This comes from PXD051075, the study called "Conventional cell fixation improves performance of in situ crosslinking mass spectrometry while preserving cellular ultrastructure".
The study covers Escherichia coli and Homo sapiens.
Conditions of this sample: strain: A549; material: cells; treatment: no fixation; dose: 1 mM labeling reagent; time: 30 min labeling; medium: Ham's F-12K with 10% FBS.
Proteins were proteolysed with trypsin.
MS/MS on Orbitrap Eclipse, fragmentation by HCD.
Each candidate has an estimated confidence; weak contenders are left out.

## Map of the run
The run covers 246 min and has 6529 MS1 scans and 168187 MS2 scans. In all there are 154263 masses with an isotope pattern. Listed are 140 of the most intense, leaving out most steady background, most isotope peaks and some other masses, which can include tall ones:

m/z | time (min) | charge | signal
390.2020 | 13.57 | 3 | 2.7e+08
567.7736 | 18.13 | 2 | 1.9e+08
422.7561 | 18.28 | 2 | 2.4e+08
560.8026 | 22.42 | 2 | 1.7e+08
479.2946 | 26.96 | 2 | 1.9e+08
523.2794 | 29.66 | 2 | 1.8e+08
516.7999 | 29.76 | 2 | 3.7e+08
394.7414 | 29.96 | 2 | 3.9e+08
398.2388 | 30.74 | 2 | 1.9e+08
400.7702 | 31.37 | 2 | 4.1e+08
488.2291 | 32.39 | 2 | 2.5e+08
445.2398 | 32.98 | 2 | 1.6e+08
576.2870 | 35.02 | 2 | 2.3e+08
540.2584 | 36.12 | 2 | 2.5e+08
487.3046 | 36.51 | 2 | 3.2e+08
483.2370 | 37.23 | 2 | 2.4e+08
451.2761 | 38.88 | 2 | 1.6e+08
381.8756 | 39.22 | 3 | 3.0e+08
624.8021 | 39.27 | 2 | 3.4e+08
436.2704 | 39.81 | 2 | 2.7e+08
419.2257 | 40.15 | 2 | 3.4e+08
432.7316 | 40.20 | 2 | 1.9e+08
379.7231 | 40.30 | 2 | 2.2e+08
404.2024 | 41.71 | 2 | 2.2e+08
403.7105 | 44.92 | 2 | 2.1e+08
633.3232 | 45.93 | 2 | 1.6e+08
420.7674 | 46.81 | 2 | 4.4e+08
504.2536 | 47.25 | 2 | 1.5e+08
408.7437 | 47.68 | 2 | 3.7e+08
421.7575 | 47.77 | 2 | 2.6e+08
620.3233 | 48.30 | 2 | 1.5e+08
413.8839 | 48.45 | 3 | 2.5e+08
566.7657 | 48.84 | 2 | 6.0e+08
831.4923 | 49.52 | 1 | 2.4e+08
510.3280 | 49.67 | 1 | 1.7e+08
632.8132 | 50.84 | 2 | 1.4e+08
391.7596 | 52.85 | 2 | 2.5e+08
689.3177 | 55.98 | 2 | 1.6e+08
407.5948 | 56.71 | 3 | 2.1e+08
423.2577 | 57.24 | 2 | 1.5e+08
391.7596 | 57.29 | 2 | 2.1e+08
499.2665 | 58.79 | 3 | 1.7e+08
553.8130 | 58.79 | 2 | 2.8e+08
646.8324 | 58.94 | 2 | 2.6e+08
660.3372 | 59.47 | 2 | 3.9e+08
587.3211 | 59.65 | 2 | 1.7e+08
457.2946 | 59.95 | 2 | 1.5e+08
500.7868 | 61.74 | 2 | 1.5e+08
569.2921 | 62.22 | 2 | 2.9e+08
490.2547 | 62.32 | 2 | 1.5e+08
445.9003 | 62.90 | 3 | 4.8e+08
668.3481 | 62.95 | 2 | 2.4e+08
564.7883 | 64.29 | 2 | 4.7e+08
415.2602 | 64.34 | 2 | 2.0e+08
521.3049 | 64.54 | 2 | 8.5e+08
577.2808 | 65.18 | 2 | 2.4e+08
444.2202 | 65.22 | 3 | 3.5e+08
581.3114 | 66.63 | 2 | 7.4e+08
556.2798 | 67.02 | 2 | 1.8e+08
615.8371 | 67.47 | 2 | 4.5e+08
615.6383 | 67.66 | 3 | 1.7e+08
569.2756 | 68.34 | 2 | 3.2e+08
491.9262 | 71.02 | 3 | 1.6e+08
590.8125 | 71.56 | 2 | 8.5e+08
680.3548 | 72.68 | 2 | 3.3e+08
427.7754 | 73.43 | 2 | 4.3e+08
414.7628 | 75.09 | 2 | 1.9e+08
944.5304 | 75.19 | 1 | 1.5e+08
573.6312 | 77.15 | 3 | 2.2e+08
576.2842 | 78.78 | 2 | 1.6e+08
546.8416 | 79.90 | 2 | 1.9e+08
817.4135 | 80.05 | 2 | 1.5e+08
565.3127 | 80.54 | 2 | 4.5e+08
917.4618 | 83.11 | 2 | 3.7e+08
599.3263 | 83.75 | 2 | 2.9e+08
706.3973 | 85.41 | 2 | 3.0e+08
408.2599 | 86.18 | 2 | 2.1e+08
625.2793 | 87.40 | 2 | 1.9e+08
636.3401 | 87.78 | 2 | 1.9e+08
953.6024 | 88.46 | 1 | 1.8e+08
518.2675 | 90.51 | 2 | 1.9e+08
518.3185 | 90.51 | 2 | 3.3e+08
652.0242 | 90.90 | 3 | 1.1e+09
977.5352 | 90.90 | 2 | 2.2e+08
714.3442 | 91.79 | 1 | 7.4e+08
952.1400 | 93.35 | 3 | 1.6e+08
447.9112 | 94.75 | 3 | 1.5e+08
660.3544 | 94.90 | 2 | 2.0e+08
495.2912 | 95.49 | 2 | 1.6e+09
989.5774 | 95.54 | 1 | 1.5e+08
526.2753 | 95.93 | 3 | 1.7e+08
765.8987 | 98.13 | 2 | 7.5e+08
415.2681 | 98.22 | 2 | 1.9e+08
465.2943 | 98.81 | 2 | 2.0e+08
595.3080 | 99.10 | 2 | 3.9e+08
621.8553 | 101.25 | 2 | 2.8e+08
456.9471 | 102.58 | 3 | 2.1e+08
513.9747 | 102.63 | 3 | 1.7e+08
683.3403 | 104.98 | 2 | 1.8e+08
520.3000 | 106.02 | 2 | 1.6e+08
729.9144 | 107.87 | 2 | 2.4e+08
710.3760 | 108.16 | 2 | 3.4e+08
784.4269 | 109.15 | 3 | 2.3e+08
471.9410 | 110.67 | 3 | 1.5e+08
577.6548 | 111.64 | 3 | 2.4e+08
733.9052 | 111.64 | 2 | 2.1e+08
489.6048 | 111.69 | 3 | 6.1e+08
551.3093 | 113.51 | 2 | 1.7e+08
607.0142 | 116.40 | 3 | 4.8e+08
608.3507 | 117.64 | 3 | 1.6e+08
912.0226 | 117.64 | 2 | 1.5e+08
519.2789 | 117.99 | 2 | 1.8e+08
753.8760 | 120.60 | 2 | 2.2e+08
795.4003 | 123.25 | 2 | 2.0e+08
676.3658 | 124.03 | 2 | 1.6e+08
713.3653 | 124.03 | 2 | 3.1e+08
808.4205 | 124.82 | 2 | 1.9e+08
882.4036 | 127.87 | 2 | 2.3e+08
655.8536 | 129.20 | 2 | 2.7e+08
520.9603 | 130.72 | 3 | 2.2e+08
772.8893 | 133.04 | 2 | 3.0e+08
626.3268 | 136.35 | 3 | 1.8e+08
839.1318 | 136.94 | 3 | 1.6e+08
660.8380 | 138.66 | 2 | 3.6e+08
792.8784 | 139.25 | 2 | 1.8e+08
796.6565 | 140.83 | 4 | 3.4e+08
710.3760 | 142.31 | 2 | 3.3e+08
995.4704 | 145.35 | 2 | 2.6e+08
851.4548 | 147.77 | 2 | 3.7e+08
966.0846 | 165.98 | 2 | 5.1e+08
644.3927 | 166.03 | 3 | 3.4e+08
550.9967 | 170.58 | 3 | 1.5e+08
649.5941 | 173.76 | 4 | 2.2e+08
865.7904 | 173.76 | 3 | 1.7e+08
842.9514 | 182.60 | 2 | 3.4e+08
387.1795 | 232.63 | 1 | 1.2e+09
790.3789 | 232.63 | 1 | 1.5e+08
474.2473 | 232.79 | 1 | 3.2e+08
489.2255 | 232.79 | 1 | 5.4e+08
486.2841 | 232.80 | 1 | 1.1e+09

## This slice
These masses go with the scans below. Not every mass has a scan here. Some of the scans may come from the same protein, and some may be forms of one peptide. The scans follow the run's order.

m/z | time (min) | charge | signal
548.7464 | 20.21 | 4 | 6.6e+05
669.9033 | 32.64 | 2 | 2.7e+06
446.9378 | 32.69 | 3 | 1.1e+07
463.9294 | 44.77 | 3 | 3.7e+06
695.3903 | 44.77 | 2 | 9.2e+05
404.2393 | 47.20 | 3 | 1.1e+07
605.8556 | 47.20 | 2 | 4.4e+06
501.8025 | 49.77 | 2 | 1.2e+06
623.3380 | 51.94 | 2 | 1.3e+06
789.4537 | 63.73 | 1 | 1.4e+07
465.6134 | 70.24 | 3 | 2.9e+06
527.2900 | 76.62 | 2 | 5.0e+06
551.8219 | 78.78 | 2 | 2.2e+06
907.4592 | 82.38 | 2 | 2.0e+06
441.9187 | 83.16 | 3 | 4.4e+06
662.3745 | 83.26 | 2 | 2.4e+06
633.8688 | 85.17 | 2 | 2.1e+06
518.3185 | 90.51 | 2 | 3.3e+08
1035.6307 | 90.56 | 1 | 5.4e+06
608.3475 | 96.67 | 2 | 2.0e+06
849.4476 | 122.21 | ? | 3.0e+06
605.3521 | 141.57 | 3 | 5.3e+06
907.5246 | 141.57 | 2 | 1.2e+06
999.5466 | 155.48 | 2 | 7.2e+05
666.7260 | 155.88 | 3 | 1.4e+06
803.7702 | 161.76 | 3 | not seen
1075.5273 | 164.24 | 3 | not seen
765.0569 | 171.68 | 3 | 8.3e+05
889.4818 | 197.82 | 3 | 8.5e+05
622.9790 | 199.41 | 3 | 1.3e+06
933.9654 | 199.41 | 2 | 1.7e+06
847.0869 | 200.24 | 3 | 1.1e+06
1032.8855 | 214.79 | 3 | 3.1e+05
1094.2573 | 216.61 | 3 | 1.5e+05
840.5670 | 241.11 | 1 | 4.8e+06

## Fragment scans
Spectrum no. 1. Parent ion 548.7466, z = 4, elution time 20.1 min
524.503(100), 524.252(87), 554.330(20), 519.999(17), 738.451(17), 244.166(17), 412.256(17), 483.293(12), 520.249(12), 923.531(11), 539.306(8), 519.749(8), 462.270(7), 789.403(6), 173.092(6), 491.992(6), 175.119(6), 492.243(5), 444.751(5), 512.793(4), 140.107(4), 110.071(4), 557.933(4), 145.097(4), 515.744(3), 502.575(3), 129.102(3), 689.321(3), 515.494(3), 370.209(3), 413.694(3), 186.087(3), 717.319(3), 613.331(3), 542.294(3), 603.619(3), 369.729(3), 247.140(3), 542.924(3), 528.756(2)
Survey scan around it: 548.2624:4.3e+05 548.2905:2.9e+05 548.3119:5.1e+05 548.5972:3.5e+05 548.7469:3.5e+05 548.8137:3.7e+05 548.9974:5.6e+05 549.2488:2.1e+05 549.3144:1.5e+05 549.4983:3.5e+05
Potential peptides: not identified

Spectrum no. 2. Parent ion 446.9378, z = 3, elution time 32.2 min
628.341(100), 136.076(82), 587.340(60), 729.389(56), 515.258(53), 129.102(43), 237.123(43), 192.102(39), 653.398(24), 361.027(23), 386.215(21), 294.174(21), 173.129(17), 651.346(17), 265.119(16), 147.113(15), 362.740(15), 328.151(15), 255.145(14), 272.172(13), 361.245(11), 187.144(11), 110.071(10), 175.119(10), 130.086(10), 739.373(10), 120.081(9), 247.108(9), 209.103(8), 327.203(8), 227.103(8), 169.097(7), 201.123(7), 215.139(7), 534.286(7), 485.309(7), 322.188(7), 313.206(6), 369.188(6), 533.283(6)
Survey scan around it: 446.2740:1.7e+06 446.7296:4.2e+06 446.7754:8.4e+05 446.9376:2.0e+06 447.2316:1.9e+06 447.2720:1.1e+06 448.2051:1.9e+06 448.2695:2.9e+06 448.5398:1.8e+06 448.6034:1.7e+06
Potential peptides: {"KKEVPAVPETLK": "99%"}
Protein: Large ribosomal subunit protein uL30 (RPL7, P18124)
Annotation:
147.113  y1+
361.245  y3+
587.340  y5+
294.174  y5++
129.102  b2++
485.309  b4+
653.398  b6+
327.203  b6++
130.086  y1-NH3+
328.151  PET internal
Likely co-fragmented peptide: YTIENPR, charge 2, m/z 446.73; its peaks: y1+ 175.119, b2+ 265.119, y2+ 272.172, y3+ 386.215, y4+ 515.258, y5+ 628.341, y6+ 729.389

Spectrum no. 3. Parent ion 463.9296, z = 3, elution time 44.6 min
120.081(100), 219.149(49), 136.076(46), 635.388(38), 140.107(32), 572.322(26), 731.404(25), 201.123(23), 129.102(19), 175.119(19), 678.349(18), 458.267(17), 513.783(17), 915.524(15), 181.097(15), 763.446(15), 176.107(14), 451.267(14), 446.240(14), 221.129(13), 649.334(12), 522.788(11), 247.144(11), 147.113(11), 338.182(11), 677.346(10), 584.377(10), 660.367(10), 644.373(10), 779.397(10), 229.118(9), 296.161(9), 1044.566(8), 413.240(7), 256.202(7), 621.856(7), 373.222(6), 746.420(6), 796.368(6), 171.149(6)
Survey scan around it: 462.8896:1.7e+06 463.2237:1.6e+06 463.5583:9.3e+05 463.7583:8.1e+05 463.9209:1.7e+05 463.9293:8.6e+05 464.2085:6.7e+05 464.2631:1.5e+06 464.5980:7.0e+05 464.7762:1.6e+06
Potential peptides: {"FVVEK(+56.03)AEQQKK": "90%"}
Protein: Prohibitin 1 (PHB1, P35232)
Annotation:
147.113  y1+
660.367  y5+
731.404  y6+
915.524  y7+
458.267  y7++
1044.566  y8+
522.788  y8++
572.322  y9++
621.856  y10++
247.144  b2+
129.102  y1-H2O+
513.783  y8-H2O++
219.149  a2+
201.123  VE-CO internal
229.118  VE internal
413.240  VEK(+56.03) internal
120.081  immonium F

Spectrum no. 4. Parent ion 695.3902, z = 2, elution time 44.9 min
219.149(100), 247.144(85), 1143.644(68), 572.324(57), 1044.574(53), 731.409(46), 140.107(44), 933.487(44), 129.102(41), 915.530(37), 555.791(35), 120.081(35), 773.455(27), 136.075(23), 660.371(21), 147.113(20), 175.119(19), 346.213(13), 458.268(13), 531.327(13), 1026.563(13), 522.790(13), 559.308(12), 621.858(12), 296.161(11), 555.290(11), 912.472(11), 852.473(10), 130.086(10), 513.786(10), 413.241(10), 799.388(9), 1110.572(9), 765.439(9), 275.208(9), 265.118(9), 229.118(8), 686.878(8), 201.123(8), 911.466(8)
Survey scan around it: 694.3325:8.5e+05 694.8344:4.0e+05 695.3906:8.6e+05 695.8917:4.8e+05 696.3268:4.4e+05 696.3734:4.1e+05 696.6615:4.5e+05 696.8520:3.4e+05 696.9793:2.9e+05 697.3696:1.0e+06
Same neutral mass as scan 3, at another charge and at about the same time. Recurring here: that scan's y5+, y6+, y7+, y7++, y8+, y8++, y9++ and y10++.
Potential peptides: {"FVVEK(+56.03)AEQQKK": "90%"}
Protein: Prohibitin 1 (PHB1, P35232)
Annotation:
147.113  y1+
275.208  y2+
531.327  y4+
660.371  y5+
731.409  y6+
915.530  y7+
458.268  y7++
1044.574  y8+
522.790  y8++
1143.644  y9+
572.324  y9++
621.858  y10++
247.144  b2+
346.213  b3+
129.102  y1-H2O+
130.086  y1-NH3+
1026.563  y8-H2O+
513.786  y8-H2O++
219.149  a2+
686.878  p-NH3++
201.123  VE-CO internal
229.118  VE internal
413.241  VEK(+56.03) internal
120.081  immonium F

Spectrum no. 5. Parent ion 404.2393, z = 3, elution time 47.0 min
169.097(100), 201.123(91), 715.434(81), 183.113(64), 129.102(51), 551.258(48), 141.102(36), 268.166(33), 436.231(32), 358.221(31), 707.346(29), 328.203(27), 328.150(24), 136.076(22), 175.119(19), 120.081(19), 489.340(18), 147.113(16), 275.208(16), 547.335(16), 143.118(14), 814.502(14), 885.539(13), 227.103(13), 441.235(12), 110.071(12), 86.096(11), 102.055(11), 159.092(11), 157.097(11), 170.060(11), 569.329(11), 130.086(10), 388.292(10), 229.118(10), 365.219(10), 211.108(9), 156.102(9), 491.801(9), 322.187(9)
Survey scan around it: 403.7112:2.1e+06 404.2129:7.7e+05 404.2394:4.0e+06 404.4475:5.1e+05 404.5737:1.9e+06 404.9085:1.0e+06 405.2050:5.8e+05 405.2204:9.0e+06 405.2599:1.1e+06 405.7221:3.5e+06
Potential peptides: {"EVPAVPETLKK": "99%"}
Protein: Large ribosomal subunit protein uL30 (RPL7, P18124)
Annotation:
147.113  y1+
275.208  y2+
388.292  y3+
489.340  y4+
715.434  y6+
358.221  y6++
814.502  y7+
885.539  y8+
491.801  y9++
328.203  y9+++
229.118  b2+
129.102  y1-H2O+
130.086  y1-NH3+
211.108  b2-H2O+
102.055  a1+
201.123  a2+
268.166  VPA internal
328.150  PET internal
365.219  PAVP internal
441.235  PETL internal
569.329  PETLK internal
86.096  immonium L/I

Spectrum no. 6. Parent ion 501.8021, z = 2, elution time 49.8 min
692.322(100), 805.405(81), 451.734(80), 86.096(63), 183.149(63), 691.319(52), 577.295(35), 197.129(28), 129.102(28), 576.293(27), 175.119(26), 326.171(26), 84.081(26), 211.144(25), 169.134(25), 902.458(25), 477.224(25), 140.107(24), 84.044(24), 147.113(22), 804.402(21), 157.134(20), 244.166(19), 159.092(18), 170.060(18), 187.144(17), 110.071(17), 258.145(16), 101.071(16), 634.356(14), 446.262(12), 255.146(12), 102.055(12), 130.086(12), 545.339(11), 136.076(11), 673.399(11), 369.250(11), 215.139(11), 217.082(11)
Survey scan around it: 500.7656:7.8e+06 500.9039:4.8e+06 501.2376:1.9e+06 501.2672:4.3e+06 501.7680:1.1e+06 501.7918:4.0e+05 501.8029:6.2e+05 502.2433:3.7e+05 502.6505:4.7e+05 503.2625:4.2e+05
Potential peptides: {"LAK(+56.03)VYQPK": "40%"}
Protein: Protein FAM98A (FAM98A, Q8NCA5), if the peptide is right
Annotation:
147.113  y1+
244.166  y2+
634.356  y5+
369.250  b3+
129.102  y1-H2O+
130.086  y1-NH3+
157.134  a2+
84.044  immonium Q-NH3
84.081  immonium K-NH3
86.096  immonium L/I
101.071  immonium Q
136.076  immonium Y

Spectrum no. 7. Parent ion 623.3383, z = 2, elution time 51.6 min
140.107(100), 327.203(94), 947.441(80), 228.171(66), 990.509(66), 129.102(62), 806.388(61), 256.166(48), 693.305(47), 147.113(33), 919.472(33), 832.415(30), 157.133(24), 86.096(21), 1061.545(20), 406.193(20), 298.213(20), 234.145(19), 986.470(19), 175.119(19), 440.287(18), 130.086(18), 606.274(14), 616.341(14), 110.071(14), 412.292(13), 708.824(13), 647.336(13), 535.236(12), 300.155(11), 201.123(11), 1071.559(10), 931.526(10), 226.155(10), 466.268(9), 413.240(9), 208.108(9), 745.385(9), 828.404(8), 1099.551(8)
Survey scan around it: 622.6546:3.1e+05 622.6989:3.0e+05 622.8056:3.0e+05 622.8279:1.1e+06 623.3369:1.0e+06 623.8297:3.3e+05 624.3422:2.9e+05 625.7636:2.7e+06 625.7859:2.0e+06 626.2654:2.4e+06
Potential peptides: {"K(+56.03)AAIISAEGDSK": "90%"}
Protein: Prohibitin 1 (PHB1, P35232)
Annotation:
147.113  y1+
234.145  y2+
406.193  y4+
535.236  y5+
606.274  y6+
693.305  y7+
806.388  y8+
919.472  y9+
990.509  y10+
1061.545  y11+
256.166  b2+
327.203  b3+
440.287  b4+
129.102  y1-H2O+
130.086  y1-NH3+
157.133  a1+
228.171  a2+
412.292  a4+
201.123  IS internal
298.213  AII internal
86.096  immonium L/I

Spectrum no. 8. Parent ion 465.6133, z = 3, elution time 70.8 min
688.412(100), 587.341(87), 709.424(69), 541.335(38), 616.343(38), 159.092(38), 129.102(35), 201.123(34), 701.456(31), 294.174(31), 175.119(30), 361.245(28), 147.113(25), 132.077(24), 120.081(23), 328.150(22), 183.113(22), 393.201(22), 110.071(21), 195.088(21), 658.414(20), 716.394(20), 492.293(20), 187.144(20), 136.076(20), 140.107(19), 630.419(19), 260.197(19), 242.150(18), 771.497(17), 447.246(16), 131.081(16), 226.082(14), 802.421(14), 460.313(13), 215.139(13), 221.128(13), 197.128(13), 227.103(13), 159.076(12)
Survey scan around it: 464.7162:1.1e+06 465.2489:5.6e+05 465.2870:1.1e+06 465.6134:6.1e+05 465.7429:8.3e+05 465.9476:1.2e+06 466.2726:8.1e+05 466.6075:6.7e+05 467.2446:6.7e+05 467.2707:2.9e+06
Potential peptides: {"K(+56.03)KEVPAVPETLK": "50%", "KK(+56.03)EVPAVPETLK": "40%"}
Same sequence; the site is what is uncertain.
Protein: Large ribosomal subunit protein uL30 (RPL7, P18124)
Annotation for the leading candidate:
147.113  y1+
260.197  y2+
361.245  y3+
587.341  y5+
294.174  y5++
541.335  b4+
709.424  b6+
129.102  y1-H2O+
328.150  PET internal

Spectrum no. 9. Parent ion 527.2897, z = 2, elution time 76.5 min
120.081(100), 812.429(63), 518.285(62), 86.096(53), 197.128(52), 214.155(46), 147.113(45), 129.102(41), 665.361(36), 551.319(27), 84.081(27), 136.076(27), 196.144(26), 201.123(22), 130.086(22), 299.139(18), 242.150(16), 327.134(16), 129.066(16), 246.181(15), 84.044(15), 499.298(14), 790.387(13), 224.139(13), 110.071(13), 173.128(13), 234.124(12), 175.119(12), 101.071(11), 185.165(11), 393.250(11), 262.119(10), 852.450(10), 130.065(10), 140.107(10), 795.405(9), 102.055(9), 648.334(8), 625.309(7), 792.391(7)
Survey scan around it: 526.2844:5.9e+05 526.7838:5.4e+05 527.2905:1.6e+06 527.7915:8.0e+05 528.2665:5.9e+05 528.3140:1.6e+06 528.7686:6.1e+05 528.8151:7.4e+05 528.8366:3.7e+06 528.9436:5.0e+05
Potential peptides: {"QIFNGTFVK": "99%"}
Protein: Large ribosomal subunit protein uL30 (RPL7, P18124)
Annotation:
147.113  y1+
246.181  y2+
393.250  y3+
551.319  y5+
665.361  y6+
812.429  y7+
242.150  b2+
129.102  y1-H2O+
130.086  y1-NH3+
648.334  y6-NH3+
795.405  y7-NH3+
224.139  b2-H2O+
790.387  b7-H2O+
101.071  a1+
214.155  a2+
518.285  p-H2O++
234.124  FN-CO internal
262.119  FN internal
84.044  immonium Q-NH3
84.081  immonium K-NH3
86.096  immonium L/I
120.081  immonium F

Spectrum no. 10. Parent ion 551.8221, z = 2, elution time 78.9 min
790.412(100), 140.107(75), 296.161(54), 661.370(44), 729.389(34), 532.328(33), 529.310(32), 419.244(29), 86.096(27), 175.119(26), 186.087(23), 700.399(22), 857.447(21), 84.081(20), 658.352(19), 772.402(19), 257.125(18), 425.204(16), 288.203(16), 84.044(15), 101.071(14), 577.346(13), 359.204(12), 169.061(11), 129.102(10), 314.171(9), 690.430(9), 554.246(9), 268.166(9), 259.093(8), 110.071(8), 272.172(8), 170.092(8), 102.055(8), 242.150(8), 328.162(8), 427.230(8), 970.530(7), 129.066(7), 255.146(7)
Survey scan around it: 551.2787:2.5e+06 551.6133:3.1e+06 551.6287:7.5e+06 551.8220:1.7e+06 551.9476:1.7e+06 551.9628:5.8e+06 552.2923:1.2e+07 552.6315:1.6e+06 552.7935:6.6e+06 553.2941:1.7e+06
Potential peptides: {"LGNQLAK(+56.03)FR": "40%"}
Protein: Presequence protease, mitochondrial (PITRM1, Q5JRX3), if the peptide is right
Annotation:
175.119  y1+
577.346  y4+
690.430  y5+
84.044  immonium Q-NH3
86.096  immonium L/I
101.071  immonium Q

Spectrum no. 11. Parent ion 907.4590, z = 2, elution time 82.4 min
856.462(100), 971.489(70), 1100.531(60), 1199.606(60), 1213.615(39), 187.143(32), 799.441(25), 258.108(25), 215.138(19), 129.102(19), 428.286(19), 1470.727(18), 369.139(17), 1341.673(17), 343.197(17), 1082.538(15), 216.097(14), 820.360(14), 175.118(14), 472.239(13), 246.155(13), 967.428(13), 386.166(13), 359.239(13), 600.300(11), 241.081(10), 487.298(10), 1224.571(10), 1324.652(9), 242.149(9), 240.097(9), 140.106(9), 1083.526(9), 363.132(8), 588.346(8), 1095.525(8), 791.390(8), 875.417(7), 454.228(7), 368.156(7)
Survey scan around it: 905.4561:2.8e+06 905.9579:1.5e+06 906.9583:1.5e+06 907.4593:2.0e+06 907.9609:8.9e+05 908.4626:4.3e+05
Potential peptides: {"SQQSK(+56.03)PQDASC(+57.02)LPALK": "40%"}
Protein: Presequence protease, mitochondrial (PITRM1, Q5JRX3), if the peptide is right
Annotation:
428.286  y4+
1199.606  y11+
600.300  y11++
216.097  b2+
129.102  y1-H2O+
791.390  y14-NH3++
1095.525  b10-H2O+

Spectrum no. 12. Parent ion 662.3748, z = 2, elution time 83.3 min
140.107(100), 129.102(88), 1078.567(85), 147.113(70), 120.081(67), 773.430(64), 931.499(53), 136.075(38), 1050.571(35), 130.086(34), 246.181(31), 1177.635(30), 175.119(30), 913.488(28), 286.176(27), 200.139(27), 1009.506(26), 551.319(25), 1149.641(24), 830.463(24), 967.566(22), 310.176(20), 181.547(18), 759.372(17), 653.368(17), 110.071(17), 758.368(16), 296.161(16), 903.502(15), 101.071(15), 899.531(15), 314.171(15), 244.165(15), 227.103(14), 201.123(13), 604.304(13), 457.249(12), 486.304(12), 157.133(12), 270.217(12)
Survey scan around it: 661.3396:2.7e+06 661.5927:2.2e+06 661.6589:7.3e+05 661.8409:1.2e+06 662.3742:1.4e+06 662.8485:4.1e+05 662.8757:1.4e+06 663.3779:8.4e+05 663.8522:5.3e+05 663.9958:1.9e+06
Compared with scan 9, the neutral mass is about 270.17 Da heavier. Recurring here: scan 9's y1+, y2+ and y5+.
Potential peptides: {"LRQIFN(+0.98)GTFVK": "98%"}
Protein: Large ribosomal subunit protein uL30 (RPL7, P18124)
Annotation:
147.113  y1+
246.181  y2+
551.319  y5+
773.430  b6+
931.499  b8+
1078.567  b9+
1177.635  b10+
129.102  y1-H2O+
130.086  y1-NH3+
913.488  b8-H2O+
457.249  b8-H2O++
903.502  a8+
1050.571  a9+
1149.641  a10+
653.368  p-H2O++
101.071  immonium Q
120.081  immonium F

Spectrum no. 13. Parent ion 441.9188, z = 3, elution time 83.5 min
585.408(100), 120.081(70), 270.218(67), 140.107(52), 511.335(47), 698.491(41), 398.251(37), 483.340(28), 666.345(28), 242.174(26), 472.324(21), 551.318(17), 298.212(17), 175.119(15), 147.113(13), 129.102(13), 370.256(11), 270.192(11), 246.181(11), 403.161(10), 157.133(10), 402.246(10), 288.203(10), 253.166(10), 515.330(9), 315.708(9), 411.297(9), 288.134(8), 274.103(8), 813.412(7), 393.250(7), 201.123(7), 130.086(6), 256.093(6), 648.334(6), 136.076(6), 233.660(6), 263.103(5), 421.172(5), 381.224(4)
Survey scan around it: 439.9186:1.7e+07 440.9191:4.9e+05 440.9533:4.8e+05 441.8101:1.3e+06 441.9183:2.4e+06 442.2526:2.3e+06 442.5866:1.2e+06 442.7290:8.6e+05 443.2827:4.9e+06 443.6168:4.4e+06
The same neutral mass as scan 12, at another charge and at about the same time. The peaks in common include that scan's y1+, y2+ and y5+.
Potential peptides: {"LRQIFN(+0.98)GTFVK": "99%"}
Protein: Large ribosomal subunit protein uL30 (RPL7, P18124)
Annotation:
147.113  y1+
246.181  y2+
393.250  y3+
551.318  y5+
666.345  y6+
813.412  y7+
270.192  b2+
398.251  b3+
511.335  b4+
129.102  y1-H2O+
130.086  y1-NH3+
648.334  y6-H2O+
253.166  b2-NH3+
381.224  b3-NH3+
370.256  a3+
483.340  a4+
256.093  N(+0.98)GT-H2O internal
274.103  N(+0.98)GT internal
421.172  FN(+0.98)GT internal
120.081  immonium F

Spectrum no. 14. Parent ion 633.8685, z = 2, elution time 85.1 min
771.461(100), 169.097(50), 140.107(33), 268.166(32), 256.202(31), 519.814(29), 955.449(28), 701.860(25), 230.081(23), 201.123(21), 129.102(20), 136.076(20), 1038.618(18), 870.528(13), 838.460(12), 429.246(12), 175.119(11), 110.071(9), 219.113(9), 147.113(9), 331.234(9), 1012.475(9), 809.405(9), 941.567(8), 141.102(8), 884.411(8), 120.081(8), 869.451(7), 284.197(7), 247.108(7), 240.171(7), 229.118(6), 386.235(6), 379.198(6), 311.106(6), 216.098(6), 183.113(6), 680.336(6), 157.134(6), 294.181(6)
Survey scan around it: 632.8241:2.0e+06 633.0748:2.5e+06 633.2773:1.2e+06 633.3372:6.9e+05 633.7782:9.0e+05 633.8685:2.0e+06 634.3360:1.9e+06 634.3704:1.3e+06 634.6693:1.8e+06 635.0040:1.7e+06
Against scan 5, the neutral mass is about 56.03 Da heavier. The peaks in common include scan 5's b2+ and y1+. Shifted by that mass, divided by the ion's charge: that scan's y2+ to 331.234, y6+ to 771.461, y6++ to 386.235, y7+ to 870.528, y8+ to 941.567.
Potential peptides: {"EVPAVPETLK(+56.03)K": "90%"}
Protein: Large ribosomal subunit protein uL30 (RPL7, P18124)
Annotation:
147.113  y1+
331.234  y2+
771.461  y6+
386.235  y6++
870.528  y7+
941.567  y8+
1038.618  y9+
519.814  y9++
229.118  b2+
129.102  y1-H2O+
379.198  b4-H2O+
201.123  a2+
268.166  VPA internal

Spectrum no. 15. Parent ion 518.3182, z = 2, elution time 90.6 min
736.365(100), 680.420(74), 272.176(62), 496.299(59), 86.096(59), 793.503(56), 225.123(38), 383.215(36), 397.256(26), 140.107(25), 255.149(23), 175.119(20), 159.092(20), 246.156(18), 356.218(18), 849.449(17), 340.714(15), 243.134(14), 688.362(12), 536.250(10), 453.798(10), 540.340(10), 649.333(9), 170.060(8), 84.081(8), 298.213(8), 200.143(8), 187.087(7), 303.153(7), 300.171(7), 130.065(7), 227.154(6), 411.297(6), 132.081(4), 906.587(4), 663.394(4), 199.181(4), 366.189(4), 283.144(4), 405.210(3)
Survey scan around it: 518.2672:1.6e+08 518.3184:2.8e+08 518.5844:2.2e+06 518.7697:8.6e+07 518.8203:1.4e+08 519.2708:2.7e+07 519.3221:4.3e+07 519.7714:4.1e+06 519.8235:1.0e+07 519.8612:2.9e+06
Potential peptides: {"RNIRLHAR": "99%"}
Protein: LuxR family transcriptional regulator (AU473_25035, A0AAN1AKS6, Escherichia coli)
Annotation:
175.119  y1+
246.156  y2+
383.215  y3+
496.299  y4+
540.340  b4+
366.189  y3-NH3+
86.096  immonium L/I
Likely co-fragmented peptide: WISIMTER, charge 2, m/z 518.27; its peaks: b2+ 300.171, y3+ 405.210, y4+ 536.250, y5+ 649.333, y6+ 736.365, y7+ 849.449

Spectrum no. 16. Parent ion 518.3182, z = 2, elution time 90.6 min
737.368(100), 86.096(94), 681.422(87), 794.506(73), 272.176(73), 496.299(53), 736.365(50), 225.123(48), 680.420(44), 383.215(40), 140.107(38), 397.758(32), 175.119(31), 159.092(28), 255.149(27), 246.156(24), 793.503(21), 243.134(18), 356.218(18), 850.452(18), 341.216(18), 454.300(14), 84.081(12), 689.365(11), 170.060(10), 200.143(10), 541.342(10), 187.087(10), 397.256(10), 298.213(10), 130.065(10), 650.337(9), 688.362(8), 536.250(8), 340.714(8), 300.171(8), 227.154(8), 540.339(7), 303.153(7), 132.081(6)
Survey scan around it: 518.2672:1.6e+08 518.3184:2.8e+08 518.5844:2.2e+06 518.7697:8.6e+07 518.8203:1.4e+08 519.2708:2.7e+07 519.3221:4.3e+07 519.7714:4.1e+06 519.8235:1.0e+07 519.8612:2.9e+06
Same precursor as scan 15 and at about the same time. Recurring here: that scan's b4+, y1+, y2+, y3+ and y4+.
Potential peptides: {"RNIRLHAR": "95%"}
Protein: LuxR family transcriptional regulator (AU473_25035, A0AAN1AKS6, Escherichia coli)
Annotation:
175.119  y1+
246.156  y2+
383.215  y3+
496.299  y4+
540.339  b4+
86.096  immonium L/I

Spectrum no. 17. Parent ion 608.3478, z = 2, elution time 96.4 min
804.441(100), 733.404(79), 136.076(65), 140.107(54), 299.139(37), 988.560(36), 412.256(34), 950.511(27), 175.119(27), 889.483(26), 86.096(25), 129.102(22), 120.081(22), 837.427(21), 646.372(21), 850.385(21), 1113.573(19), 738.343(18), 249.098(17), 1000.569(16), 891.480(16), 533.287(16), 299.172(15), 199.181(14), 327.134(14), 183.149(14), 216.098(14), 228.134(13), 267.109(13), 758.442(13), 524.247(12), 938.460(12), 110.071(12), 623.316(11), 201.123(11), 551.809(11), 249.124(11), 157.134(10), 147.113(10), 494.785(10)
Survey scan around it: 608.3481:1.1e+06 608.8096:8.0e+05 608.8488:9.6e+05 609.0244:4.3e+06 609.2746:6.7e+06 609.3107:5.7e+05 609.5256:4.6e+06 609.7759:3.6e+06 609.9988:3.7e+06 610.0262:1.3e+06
Potential peptides: {"LNK(+56.03)ASINMLR": "90%"}
Protein: Large ribosomal subunit protein uL30 (RPL7, P18124)
Annotation:
175.119  y1+
533.287  y4+
646.372  y5+
733.404  y6+
804.441  y7+
988.560  y8+
494.785  y8++
551.809  y9++
228.134  b2+
412.256  b3+
86.096  immonium L/I

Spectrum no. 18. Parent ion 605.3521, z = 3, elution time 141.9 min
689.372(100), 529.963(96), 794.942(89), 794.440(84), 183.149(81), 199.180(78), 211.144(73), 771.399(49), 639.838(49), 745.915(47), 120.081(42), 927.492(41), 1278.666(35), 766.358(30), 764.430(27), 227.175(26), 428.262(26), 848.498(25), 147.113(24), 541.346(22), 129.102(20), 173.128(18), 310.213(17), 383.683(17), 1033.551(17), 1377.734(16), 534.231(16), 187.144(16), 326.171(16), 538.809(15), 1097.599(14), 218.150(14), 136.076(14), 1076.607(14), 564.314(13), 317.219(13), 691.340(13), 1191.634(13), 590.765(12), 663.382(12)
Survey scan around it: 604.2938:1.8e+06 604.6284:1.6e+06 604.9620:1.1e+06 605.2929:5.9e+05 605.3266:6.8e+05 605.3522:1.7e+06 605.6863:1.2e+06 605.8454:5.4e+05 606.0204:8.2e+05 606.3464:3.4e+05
Potential peptides: {"LLPLVSDEVFIRDVAK": "99%"}
Protein: Glycogen phosphorylase, brain form (PYGB, P11216)
Annotation:
147.113  y1+
218.150  y2+
317.219  y3+
848.498  y7+
1076.607  y9+
538.809  y9++
1191.634  y10+
1278.666  y11+
639.838  y11++
1377.734  y12+
689.372  y12++
745.915  y13++
794.440  y14++
529.963  y14+++
227.175  b2+
129.102  y1-H2O+
199.180  a2+
183.149  LP-CO internal
211.144  LP internal
310.213  PLV internal
120.081  immonium F
794.942  y14++ isotope

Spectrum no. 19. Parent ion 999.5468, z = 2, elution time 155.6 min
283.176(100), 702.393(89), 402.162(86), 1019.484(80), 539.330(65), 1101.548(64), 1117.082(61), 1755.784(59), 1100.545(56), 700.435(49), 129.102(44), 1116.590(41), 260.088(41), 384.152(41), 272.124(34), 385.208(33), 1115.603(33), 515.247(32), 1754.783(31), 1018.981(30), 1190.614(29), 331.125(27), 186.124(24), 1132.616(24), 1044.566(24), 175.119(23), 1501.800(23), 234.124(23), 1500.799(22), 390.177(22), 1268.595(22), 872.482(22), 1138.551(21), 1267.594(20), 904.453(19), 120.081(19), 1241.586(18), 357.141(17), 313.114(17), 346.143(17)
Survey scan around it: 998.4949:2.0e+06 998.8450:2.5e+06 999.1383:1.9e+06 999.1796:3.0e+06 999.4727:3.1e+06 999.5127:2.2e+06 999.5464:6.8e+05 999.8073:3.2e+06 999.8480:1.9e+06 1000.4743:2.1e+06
Potential peptides: {"AAELIANSLATAGDGLIELR": "90%"}
Protein: Prohibitin 1 (PHB1, P35232)
Annotation:
175.119  y1+
700.435  y6+
872.482  y8+
1044.566  y10+
1115.603  y11+
1500.799  y15+
272.124  b3+
385.208  b4+
1501.800  y15+ isotope
Likely co-fragmented peptide: SGDAAIVDMVPGKPMC(+57.02)VESFSDYPPLGR, charge 3, m/z 999.14; its peaks: b3+ 260.088, b4+ 331.125, b5+ 402.162, b6+ 515.247, y5+ 539.330, y6+ 702.393, y8+ 904.453, y10+ 1138.551, y11+ 1267.594, y15+ 1754.783

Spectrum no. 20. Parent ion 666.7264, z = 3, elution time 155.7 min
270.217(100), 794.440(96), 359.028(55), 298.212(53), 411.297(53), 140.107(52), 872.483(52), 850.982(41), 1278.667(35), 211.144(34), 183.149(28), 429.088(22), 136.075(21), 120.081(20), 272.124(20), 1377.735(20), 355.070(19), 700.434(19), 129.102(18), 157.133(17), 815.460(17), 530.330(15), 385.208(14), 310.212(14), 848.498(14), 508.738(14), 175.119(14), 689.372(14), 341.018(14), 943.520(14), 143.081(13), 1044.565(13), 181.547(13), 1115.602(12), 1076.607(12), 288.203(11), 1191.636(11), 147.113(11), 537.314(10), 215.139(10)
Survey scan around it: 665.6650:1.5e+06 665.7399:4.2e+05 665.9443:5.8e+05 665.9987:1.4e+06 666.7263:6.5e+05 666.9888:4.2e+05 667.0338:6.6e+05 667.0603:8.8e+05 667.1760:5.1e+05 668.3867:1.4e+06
Compared with scan 18, the neutral mass is about 184.12 Da heavier. Shared peaks include scan 18's y1+, y7+, y9+, y10+, y11+, y12+, y12++ and y14++. Shifted by that mass: scan 18's b2+ to 411.297 (b3+ here).
Potential peptides: {"K(+56.03)LLPLVSDEVFIRDVAK": "90%"}
Protein: Glycogen phosphorylase, brain form (PYGB, P11216)
Annotation:
147.113  y1+
848.498  y7+
1076.607  y9+
1191.636  y10+
1278.667  y11+
1377.735  y12+
689.372  y12++
794.440  y14++
850.982  y15++
298.212  b2+
411.297  b3+
129.102  y1-H2O+
157.133  a1+
270.217  a2+
183.149  LP-CO internal
211.144  LP internal
310.212  PLV internal
120.081  immonium F

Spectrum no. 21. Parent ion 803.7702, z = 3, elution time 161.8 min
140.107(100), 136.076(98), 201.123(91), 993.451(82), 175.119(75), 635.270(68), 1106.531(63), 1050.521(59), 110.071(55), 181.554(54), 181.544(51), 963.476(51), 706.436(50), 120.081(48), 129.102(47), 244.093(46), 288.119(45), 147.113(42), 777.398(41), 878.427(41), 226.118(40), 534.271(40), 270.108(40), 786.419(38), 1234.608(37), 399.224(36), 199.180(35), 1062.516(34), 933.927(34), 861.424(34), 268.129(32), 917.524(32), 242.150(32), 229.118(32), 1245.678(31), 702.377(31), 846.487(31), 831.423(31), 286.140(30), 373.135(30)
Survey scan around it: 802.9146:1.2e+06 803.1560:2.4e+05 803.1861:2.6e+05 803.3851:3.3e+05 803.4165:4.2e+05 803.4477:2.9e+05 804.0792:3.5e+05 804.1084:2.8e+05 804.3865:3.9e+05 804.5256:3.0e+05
Potential peptides: unidentified

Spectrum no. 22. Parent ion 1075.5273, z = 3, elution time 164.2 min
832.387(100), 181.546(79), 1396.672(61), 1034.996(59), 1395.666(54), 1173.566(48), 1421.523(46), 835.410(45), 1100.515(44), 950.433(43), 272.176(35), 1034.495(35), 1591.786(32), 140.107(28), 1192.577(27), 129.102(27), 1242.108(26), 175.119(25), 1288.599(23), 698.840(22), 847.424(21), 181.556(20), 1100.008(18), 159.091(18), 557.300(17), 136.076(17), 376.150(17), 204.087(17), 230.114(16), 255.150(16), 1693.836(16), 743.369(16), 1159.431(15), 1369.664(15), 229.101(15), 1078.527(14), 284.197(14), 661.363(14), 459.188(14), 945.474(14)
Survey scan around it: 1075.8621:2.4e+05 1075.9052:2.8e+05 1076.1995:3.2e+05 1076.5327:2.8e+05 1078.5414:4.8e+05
Potential peptides: {"WLDTQVVLAMPYDTPVPGYKN(+0.98)NTVNTMR": "85%"}
Protein: Glycogen phosphorylase, brain form (PYGB, P11216)
Annotation:
175.119  y1+
835.410  y7+
950.433  y8+
1078.527  y9+
1395.666  y12+
1591.786  y14+
1034.495  y18++
1100.008  y19++
743.369  b6+
272.176  a2+
284.197  VLA internal
376.150  PYD internal
136.076  immonium Y
159.091  immonium W
1034.996  y18++ isotope
1100.515  y19++ isotope
1396.672  y12+ isotope

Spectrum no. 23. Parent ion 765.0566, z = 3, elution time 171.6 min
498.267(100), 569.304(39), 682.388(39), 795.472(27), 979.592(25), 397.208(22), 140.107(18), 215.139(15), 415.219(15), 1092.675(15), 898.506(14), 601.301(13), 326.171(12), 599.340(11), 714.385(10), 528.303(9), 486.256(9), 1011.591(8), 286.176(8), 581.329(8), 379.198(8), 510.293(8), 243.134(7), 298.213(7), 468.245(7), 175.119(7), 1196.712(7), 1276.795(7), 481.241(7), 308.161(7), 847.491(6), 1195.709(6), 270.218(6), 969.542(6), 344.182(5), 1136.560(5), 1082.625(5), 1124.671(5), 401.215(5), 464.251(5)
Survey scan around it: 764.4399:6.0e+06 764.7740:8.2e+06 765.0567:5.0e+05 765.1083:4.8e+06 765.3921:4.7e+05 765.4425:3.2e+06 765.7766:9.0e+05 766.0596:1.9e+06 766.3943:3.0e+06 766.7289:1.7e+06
Potential peptides: {"WLDTQVVLAMPYDTPVPGYK": "60%"}
Protein: Glycogen phosphorylase, brain form (PYGB, P11216), if the peptide is right
Annotation:
464.251  y4+
1136.560  y10+

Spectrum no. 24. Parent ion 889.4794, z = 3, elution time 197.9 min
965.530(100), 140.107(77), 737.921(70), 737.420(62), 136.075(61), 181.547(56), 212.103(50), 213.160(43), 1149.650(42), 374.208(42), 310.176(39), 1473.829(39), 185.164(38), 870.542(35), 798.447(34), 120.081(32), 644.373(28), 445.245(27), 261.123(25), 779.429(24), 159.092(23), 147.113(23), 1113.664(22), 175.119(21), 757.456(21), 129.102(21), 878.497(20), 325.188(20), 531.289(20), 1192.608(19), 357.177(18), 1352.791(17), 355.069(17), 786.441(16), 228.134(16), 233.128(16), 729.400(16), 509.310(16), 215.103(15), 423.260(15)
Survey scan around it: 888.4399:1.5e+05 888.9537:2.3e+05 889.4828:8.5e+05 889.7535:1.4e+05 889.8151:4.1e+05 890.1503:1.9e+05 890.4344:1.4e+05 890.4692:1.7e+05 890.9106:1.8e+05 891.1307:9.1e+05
Potential peptides: {"IVEPYIAWGYPNLK(+56.03)SVNELIYK via the M+1 peak": "40%"}
Protein: Large ribosomal subunit protein uL30 (RPL7, P18124), if the peptide is right
Annotation:
147.113  y1+
310.176  y2+
423.260  y3+
779.429  y6+
878.497  y7+
965.530  y8+
1149.650  y9+
1473.829  y12+
737.420  y12++
213.160  b2+
786.441  b7+
1192.608  b10+
129.102  y1-H2O+
185.164  a2+
212.103  PN internal
228.134  NL internal
233.128  PY-CO internal
261.123  PY internal
325.188  PNL internal
357.177  NEL internal
374.208  PYI internal
445.245  PYIA internal
509.310  PNLK(+56.03) internal
136.075  immonium Y
159.092  immonium W
737.921  y12++ isotope

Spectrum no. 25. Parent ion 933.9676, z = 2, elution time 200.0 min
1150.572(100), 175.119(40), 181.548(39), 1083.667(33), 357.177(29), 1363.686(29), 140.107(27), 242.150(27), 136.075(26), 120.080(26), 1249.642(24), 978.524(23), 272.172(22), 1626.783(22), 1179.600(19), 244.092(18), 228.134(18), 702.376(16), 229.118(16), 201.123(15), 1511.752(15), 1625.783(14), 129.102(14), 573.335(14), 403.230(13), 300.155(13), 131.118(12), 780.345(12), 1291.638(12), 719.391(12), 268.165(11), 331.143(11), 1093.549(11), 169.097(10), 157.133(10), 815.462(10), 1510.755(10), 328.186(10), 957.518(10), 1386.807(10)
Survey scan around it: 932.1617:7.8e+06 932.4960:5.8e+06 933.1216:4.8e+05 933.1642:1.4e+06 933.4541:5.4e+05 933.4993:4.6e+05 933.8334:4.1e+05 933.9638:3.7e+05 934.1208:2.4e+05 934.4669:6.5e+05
Potential peptides: {"LQDFNVGDYIEAVLDR": "99%"}
Protein: Glycogen phosphorylase, brain form (PYGB, P11216)
Annotation:
175.119  y1+
403.230  y3+
573.335  y5+
702.376  y6+
815.462  y7+
978.524  y8+
1093.549  y9+
1150.572  y10+
1249.642  y11+
1363.686  y12+
1510.755  y13+
1625.783  y14+
242.150  b2+
357.177  b3+
201.123  LD-CO internal
229.118  LD internal
244.092  QD internal
300.155  EAV internal
328.186  VLD internal
120.080  immonium F
136.075  immonium Y
1511.752  y13+ isotope
1626.783  y14+ isotope

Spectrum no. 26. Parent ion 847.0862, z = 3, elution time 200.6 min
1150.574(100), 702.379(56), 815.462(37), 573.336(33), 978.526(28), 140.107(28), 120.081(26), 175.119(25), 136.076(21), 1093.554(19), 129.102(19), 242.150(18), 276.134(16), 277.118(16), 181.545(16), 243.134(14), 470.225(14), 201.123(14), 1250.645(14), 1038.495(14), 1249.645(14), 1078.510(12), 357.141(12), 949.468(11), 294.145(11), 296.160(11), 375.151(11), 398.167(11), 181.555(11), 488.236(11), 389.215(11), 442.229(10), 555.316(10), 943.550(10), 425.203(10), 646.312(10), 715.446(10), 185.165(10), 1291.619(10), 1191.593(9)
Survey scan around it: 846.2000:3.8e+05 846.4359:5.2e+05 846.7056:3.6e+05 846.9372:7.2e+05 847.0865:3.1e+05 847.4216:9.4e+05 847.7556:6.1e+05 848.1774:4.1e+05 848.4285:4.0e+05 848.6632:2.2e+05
Relative to scan 25, the neutral mass is about 672.32 Da heavier. Shared peaks include scan 25's y1+, y5+, y6+, y7+, y8+, y9+, y10+ and y11+.
Potential peptides: {"APNDFKLQDFNVGDYIEAVLDR": "90%"}
Protein: Glycogen phosphorylase, brain form (PYGB, P11216)
Annotation:
175.119  y1+
573.336  y5+
702.379  y6+
815.462  y7+
978.526  y8+
1093.554  y9+
1150.574  y10+
1249.645  y11+
398.167  b4+
242.150  LQ internal
243.134  IE internal
120.081  immonium F
136.076  immonium Y
1250.645  y11+ isotope

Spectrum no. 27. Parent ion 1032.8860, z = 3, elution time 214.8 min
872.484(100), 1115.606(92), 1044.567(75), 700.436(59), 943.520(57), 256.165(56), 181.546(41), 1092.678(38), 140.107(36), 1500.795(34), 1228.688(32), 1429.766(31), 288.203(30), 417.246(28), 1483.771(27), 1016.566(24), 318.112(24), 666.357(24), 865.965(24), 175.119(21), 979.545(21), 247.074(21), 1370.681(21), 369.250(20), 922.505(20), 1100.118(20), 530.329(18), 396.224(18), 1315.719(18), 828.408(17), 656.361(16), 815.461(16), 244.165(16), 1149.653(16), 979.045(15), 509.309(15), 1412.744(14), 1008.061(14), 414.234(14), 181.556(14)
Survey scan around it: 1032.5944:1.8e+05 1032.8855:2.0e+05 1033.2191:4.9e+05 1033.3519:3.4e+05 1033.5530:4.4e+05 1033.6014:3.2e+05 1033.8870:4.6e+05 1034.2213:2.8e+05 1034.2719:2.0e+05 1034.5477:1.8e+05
Relative to scan 19, this peptide measures about 1098.56 Da heavier. The peaks in common include scan 19's y1+, y6+, y8+, y10+, y11+ and y15+. Shifted by that mass: scan 19's b3+ to 1370.681 (b14+ here), b4+ to 1483.771 (b15+ here).
Potential peptides: {"AAIISAEGDSK(+56.03)AAELIANSLATAGDGLIELR": "90%"}
Protein: Prohibitin 1 (PHB1, P35232)
Annotation:
175.119  y1+
288.203  y2+
417.246  y3+
530.329  y4+
700.436  y6+
815.461  y7+
872.484  y8+
943.520  y9+
1044.567  y10+
1115.606  y11+
1228.688  y12+
1315.719  y13+
1429.766  y14+
1500.795  y15+
256.165  b3+
369.250  b4+
656.361  b7+
828.408  b9+
1370.681  b14+
1483.771  b15+
1412.744  y14-NH3+
509.309  b6-H2O+
414.234  SK(+56.03)AA internal

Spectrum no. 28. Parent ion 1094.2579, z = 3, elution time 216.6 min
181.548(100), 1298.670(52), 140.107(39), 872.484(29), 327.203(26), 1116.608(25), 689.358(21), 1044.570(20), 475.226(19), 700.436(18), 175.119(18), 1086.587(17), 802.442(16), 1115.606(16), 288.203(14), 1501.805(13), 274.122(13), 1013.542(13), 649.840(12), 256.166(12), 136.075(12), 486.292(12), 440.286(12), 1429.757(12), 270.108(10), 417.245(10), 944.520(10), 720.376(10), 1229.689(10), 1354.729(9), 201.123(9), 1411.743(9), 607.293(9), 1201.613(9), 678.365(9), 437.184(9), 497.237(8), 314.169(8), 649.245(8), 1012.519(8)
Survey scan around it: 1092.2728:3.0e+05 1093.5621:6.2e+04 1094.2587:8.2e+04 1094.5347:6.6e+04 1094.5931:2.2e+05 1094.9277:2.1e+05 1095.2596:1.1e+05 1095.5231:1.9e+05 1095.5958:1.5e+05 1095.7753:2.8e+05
Potential peptides: {"K(+56.03)AAIISAEGDSK(+56.03)AAELIANSLATAGDGLIELR": "35%", "(+56.03)-KAAIISAEGDSK(+56.03)AAELIANSLATAGDGLIELR": "5%"}
Same sequence; the site is what is uncertain.
Protein: Prohibitin 1 (PHB1, P35232), if the peptide is right
Annotation for the leading candidate:
175.119  y1+
288.203  y2+
417.245  y3+
700.436  y6+
872.484  y8+
1044.570  y10+
1115.606  y11+
1429.757  y14+
256.166  b2+
327.203  b3+
440.286  b4+
1012.519  b10+
1354.729  b13+
1411.743  y14-H2O+
201.123  IS internal
314.169  AEL internal

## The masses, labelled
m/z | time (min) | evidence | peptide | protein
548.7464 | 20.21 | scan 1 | unassigned | -
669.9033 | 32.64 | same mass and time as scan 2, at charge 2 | KKEVPAVPETLK | RPL7
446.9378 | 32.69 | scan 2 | KKEVPAVPETLK | RPL7
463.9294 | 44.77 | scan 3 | FVVEK(+56.03)AEQQKK | PHB1
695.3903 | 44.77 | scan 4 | FVVEK(+56.03)AEQQKK | PHB1
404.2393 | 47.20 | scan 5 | EVPAVPETLKK | RPL7
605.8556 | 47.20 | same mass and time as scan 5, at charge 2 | EVPAVPETLKK | RPL7
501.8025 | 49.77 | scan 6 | LAK(+56.03)VYQPK (only a guess) | FAM98A, if the peptide is right
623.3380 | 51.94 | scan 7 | K(+56.03)AAIISAEGDSK | PHB1
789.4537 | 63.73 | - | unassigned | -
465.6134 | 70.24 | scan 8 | K(+56.03)KEVPAVPETLK (site uncertain) | RPL7
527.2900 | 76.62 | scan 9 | QIFNGTFVK | RPL7
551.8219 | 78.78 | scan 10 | LGNQLAK(+56.03)FR (only a guess) | PITRM1, if the peptide is right
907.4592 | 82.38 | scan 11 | SQQSK(+56.03)PQDASC(+57.02)LPALK (only a guess) | PITRM1, if the peptide is right
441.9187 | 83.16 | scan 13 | LRQIFN(+0.98)GTFVK | RPL7
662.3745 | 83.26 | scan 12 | LRQIFN(+0.98)GTFVK | RPL7
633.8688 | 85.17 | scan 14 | EVPAVPETLK(+56.03)K | RPL7
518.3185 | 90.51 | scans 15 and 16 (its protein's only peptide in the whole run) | RNIRLHAR | LuxR family transcriptional regulator (A0AAN1AKS6) (rests on one peptide)
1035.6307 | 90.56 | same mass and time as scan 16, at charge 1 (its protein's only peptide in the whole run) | RNIRLHAR | LuxR family transcriptional regulator (A0AAN1AKS6) (rests on one peptide)
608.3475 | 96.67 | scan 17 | LNK(+56.03)ASINMLR | RPL7
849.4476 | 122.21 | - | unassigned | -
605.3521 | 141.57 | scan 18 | LLPLVSDEVFIRDVAK | PYGB
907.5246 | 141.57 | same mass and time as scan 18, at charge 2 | LLPLVSDEVFIRDVAK | PYGB
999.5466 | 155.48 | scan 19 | AAELIANSLATAGDGLIELR | PHB1
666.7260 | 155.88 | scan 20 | K(+56.03)LLPLVSDEVFIRDVAK | PYGB
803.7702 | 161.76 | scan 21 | unassigned | -
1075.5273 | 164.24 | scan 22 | WLDTQVVLAMPYDTPVPGYKN(+0.98)NTVNTMR | PYGB
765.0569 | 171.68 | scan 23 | WLDTQVVLAMPYDTPVPGYK (uncertain) | PYGB, if the peptide is right
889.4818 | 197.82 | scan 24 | IVEPYIAWGYPNLK(+56.03)SVNELIYK via the M+1 peak (only a guess) | RPL7, if the peptide is right
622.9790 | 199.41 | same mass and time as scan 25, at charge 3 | LQDFNVGDYIEAVLDR | PYGB
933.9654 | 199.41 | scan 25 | LQDFNVGDYIEAVLDR | PYGB
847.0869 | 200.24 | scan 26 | APNDFKLQDFNVGDYIEAVLDR | PYGB
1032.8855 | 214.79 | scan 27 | AAIISAEGDSK(+56.03)AAELIANSLATAGDGLIELR | PHB1
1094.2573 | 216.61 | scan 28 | K(+56.03)AAIISAEGDSK(+56.03)AAELIANSLATAGDGLIELR (only a guess) | PHB1, if the peptide is right
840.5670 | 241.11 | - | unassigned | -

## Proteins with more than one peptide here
- Scans 2, 5, 8, 9, 12, 13, 14 and 17: 5 peptides of Large ribosomal subunit protein uL30 (RPL7, P18124). These scans cover residues 8-20 and 114-134 of its 248 residues. Scan 24 may belong here too.
- Scans 3, 4, 7, 19 and 27: 4 peptides of Prohibitin 1 (PHB1, P35232). These scans cover residues 198-239 of its 272 residues. Scan 28 may belong here too.
- Scans 18, 20, 22, 25 and 26: 5 peptides of Glycogen phosphorylase, brain form (PYGB, P11216). These scans cover residues 216-243, 249-270 and 521-537 of its 843 residues. Scan 23 may belong here too.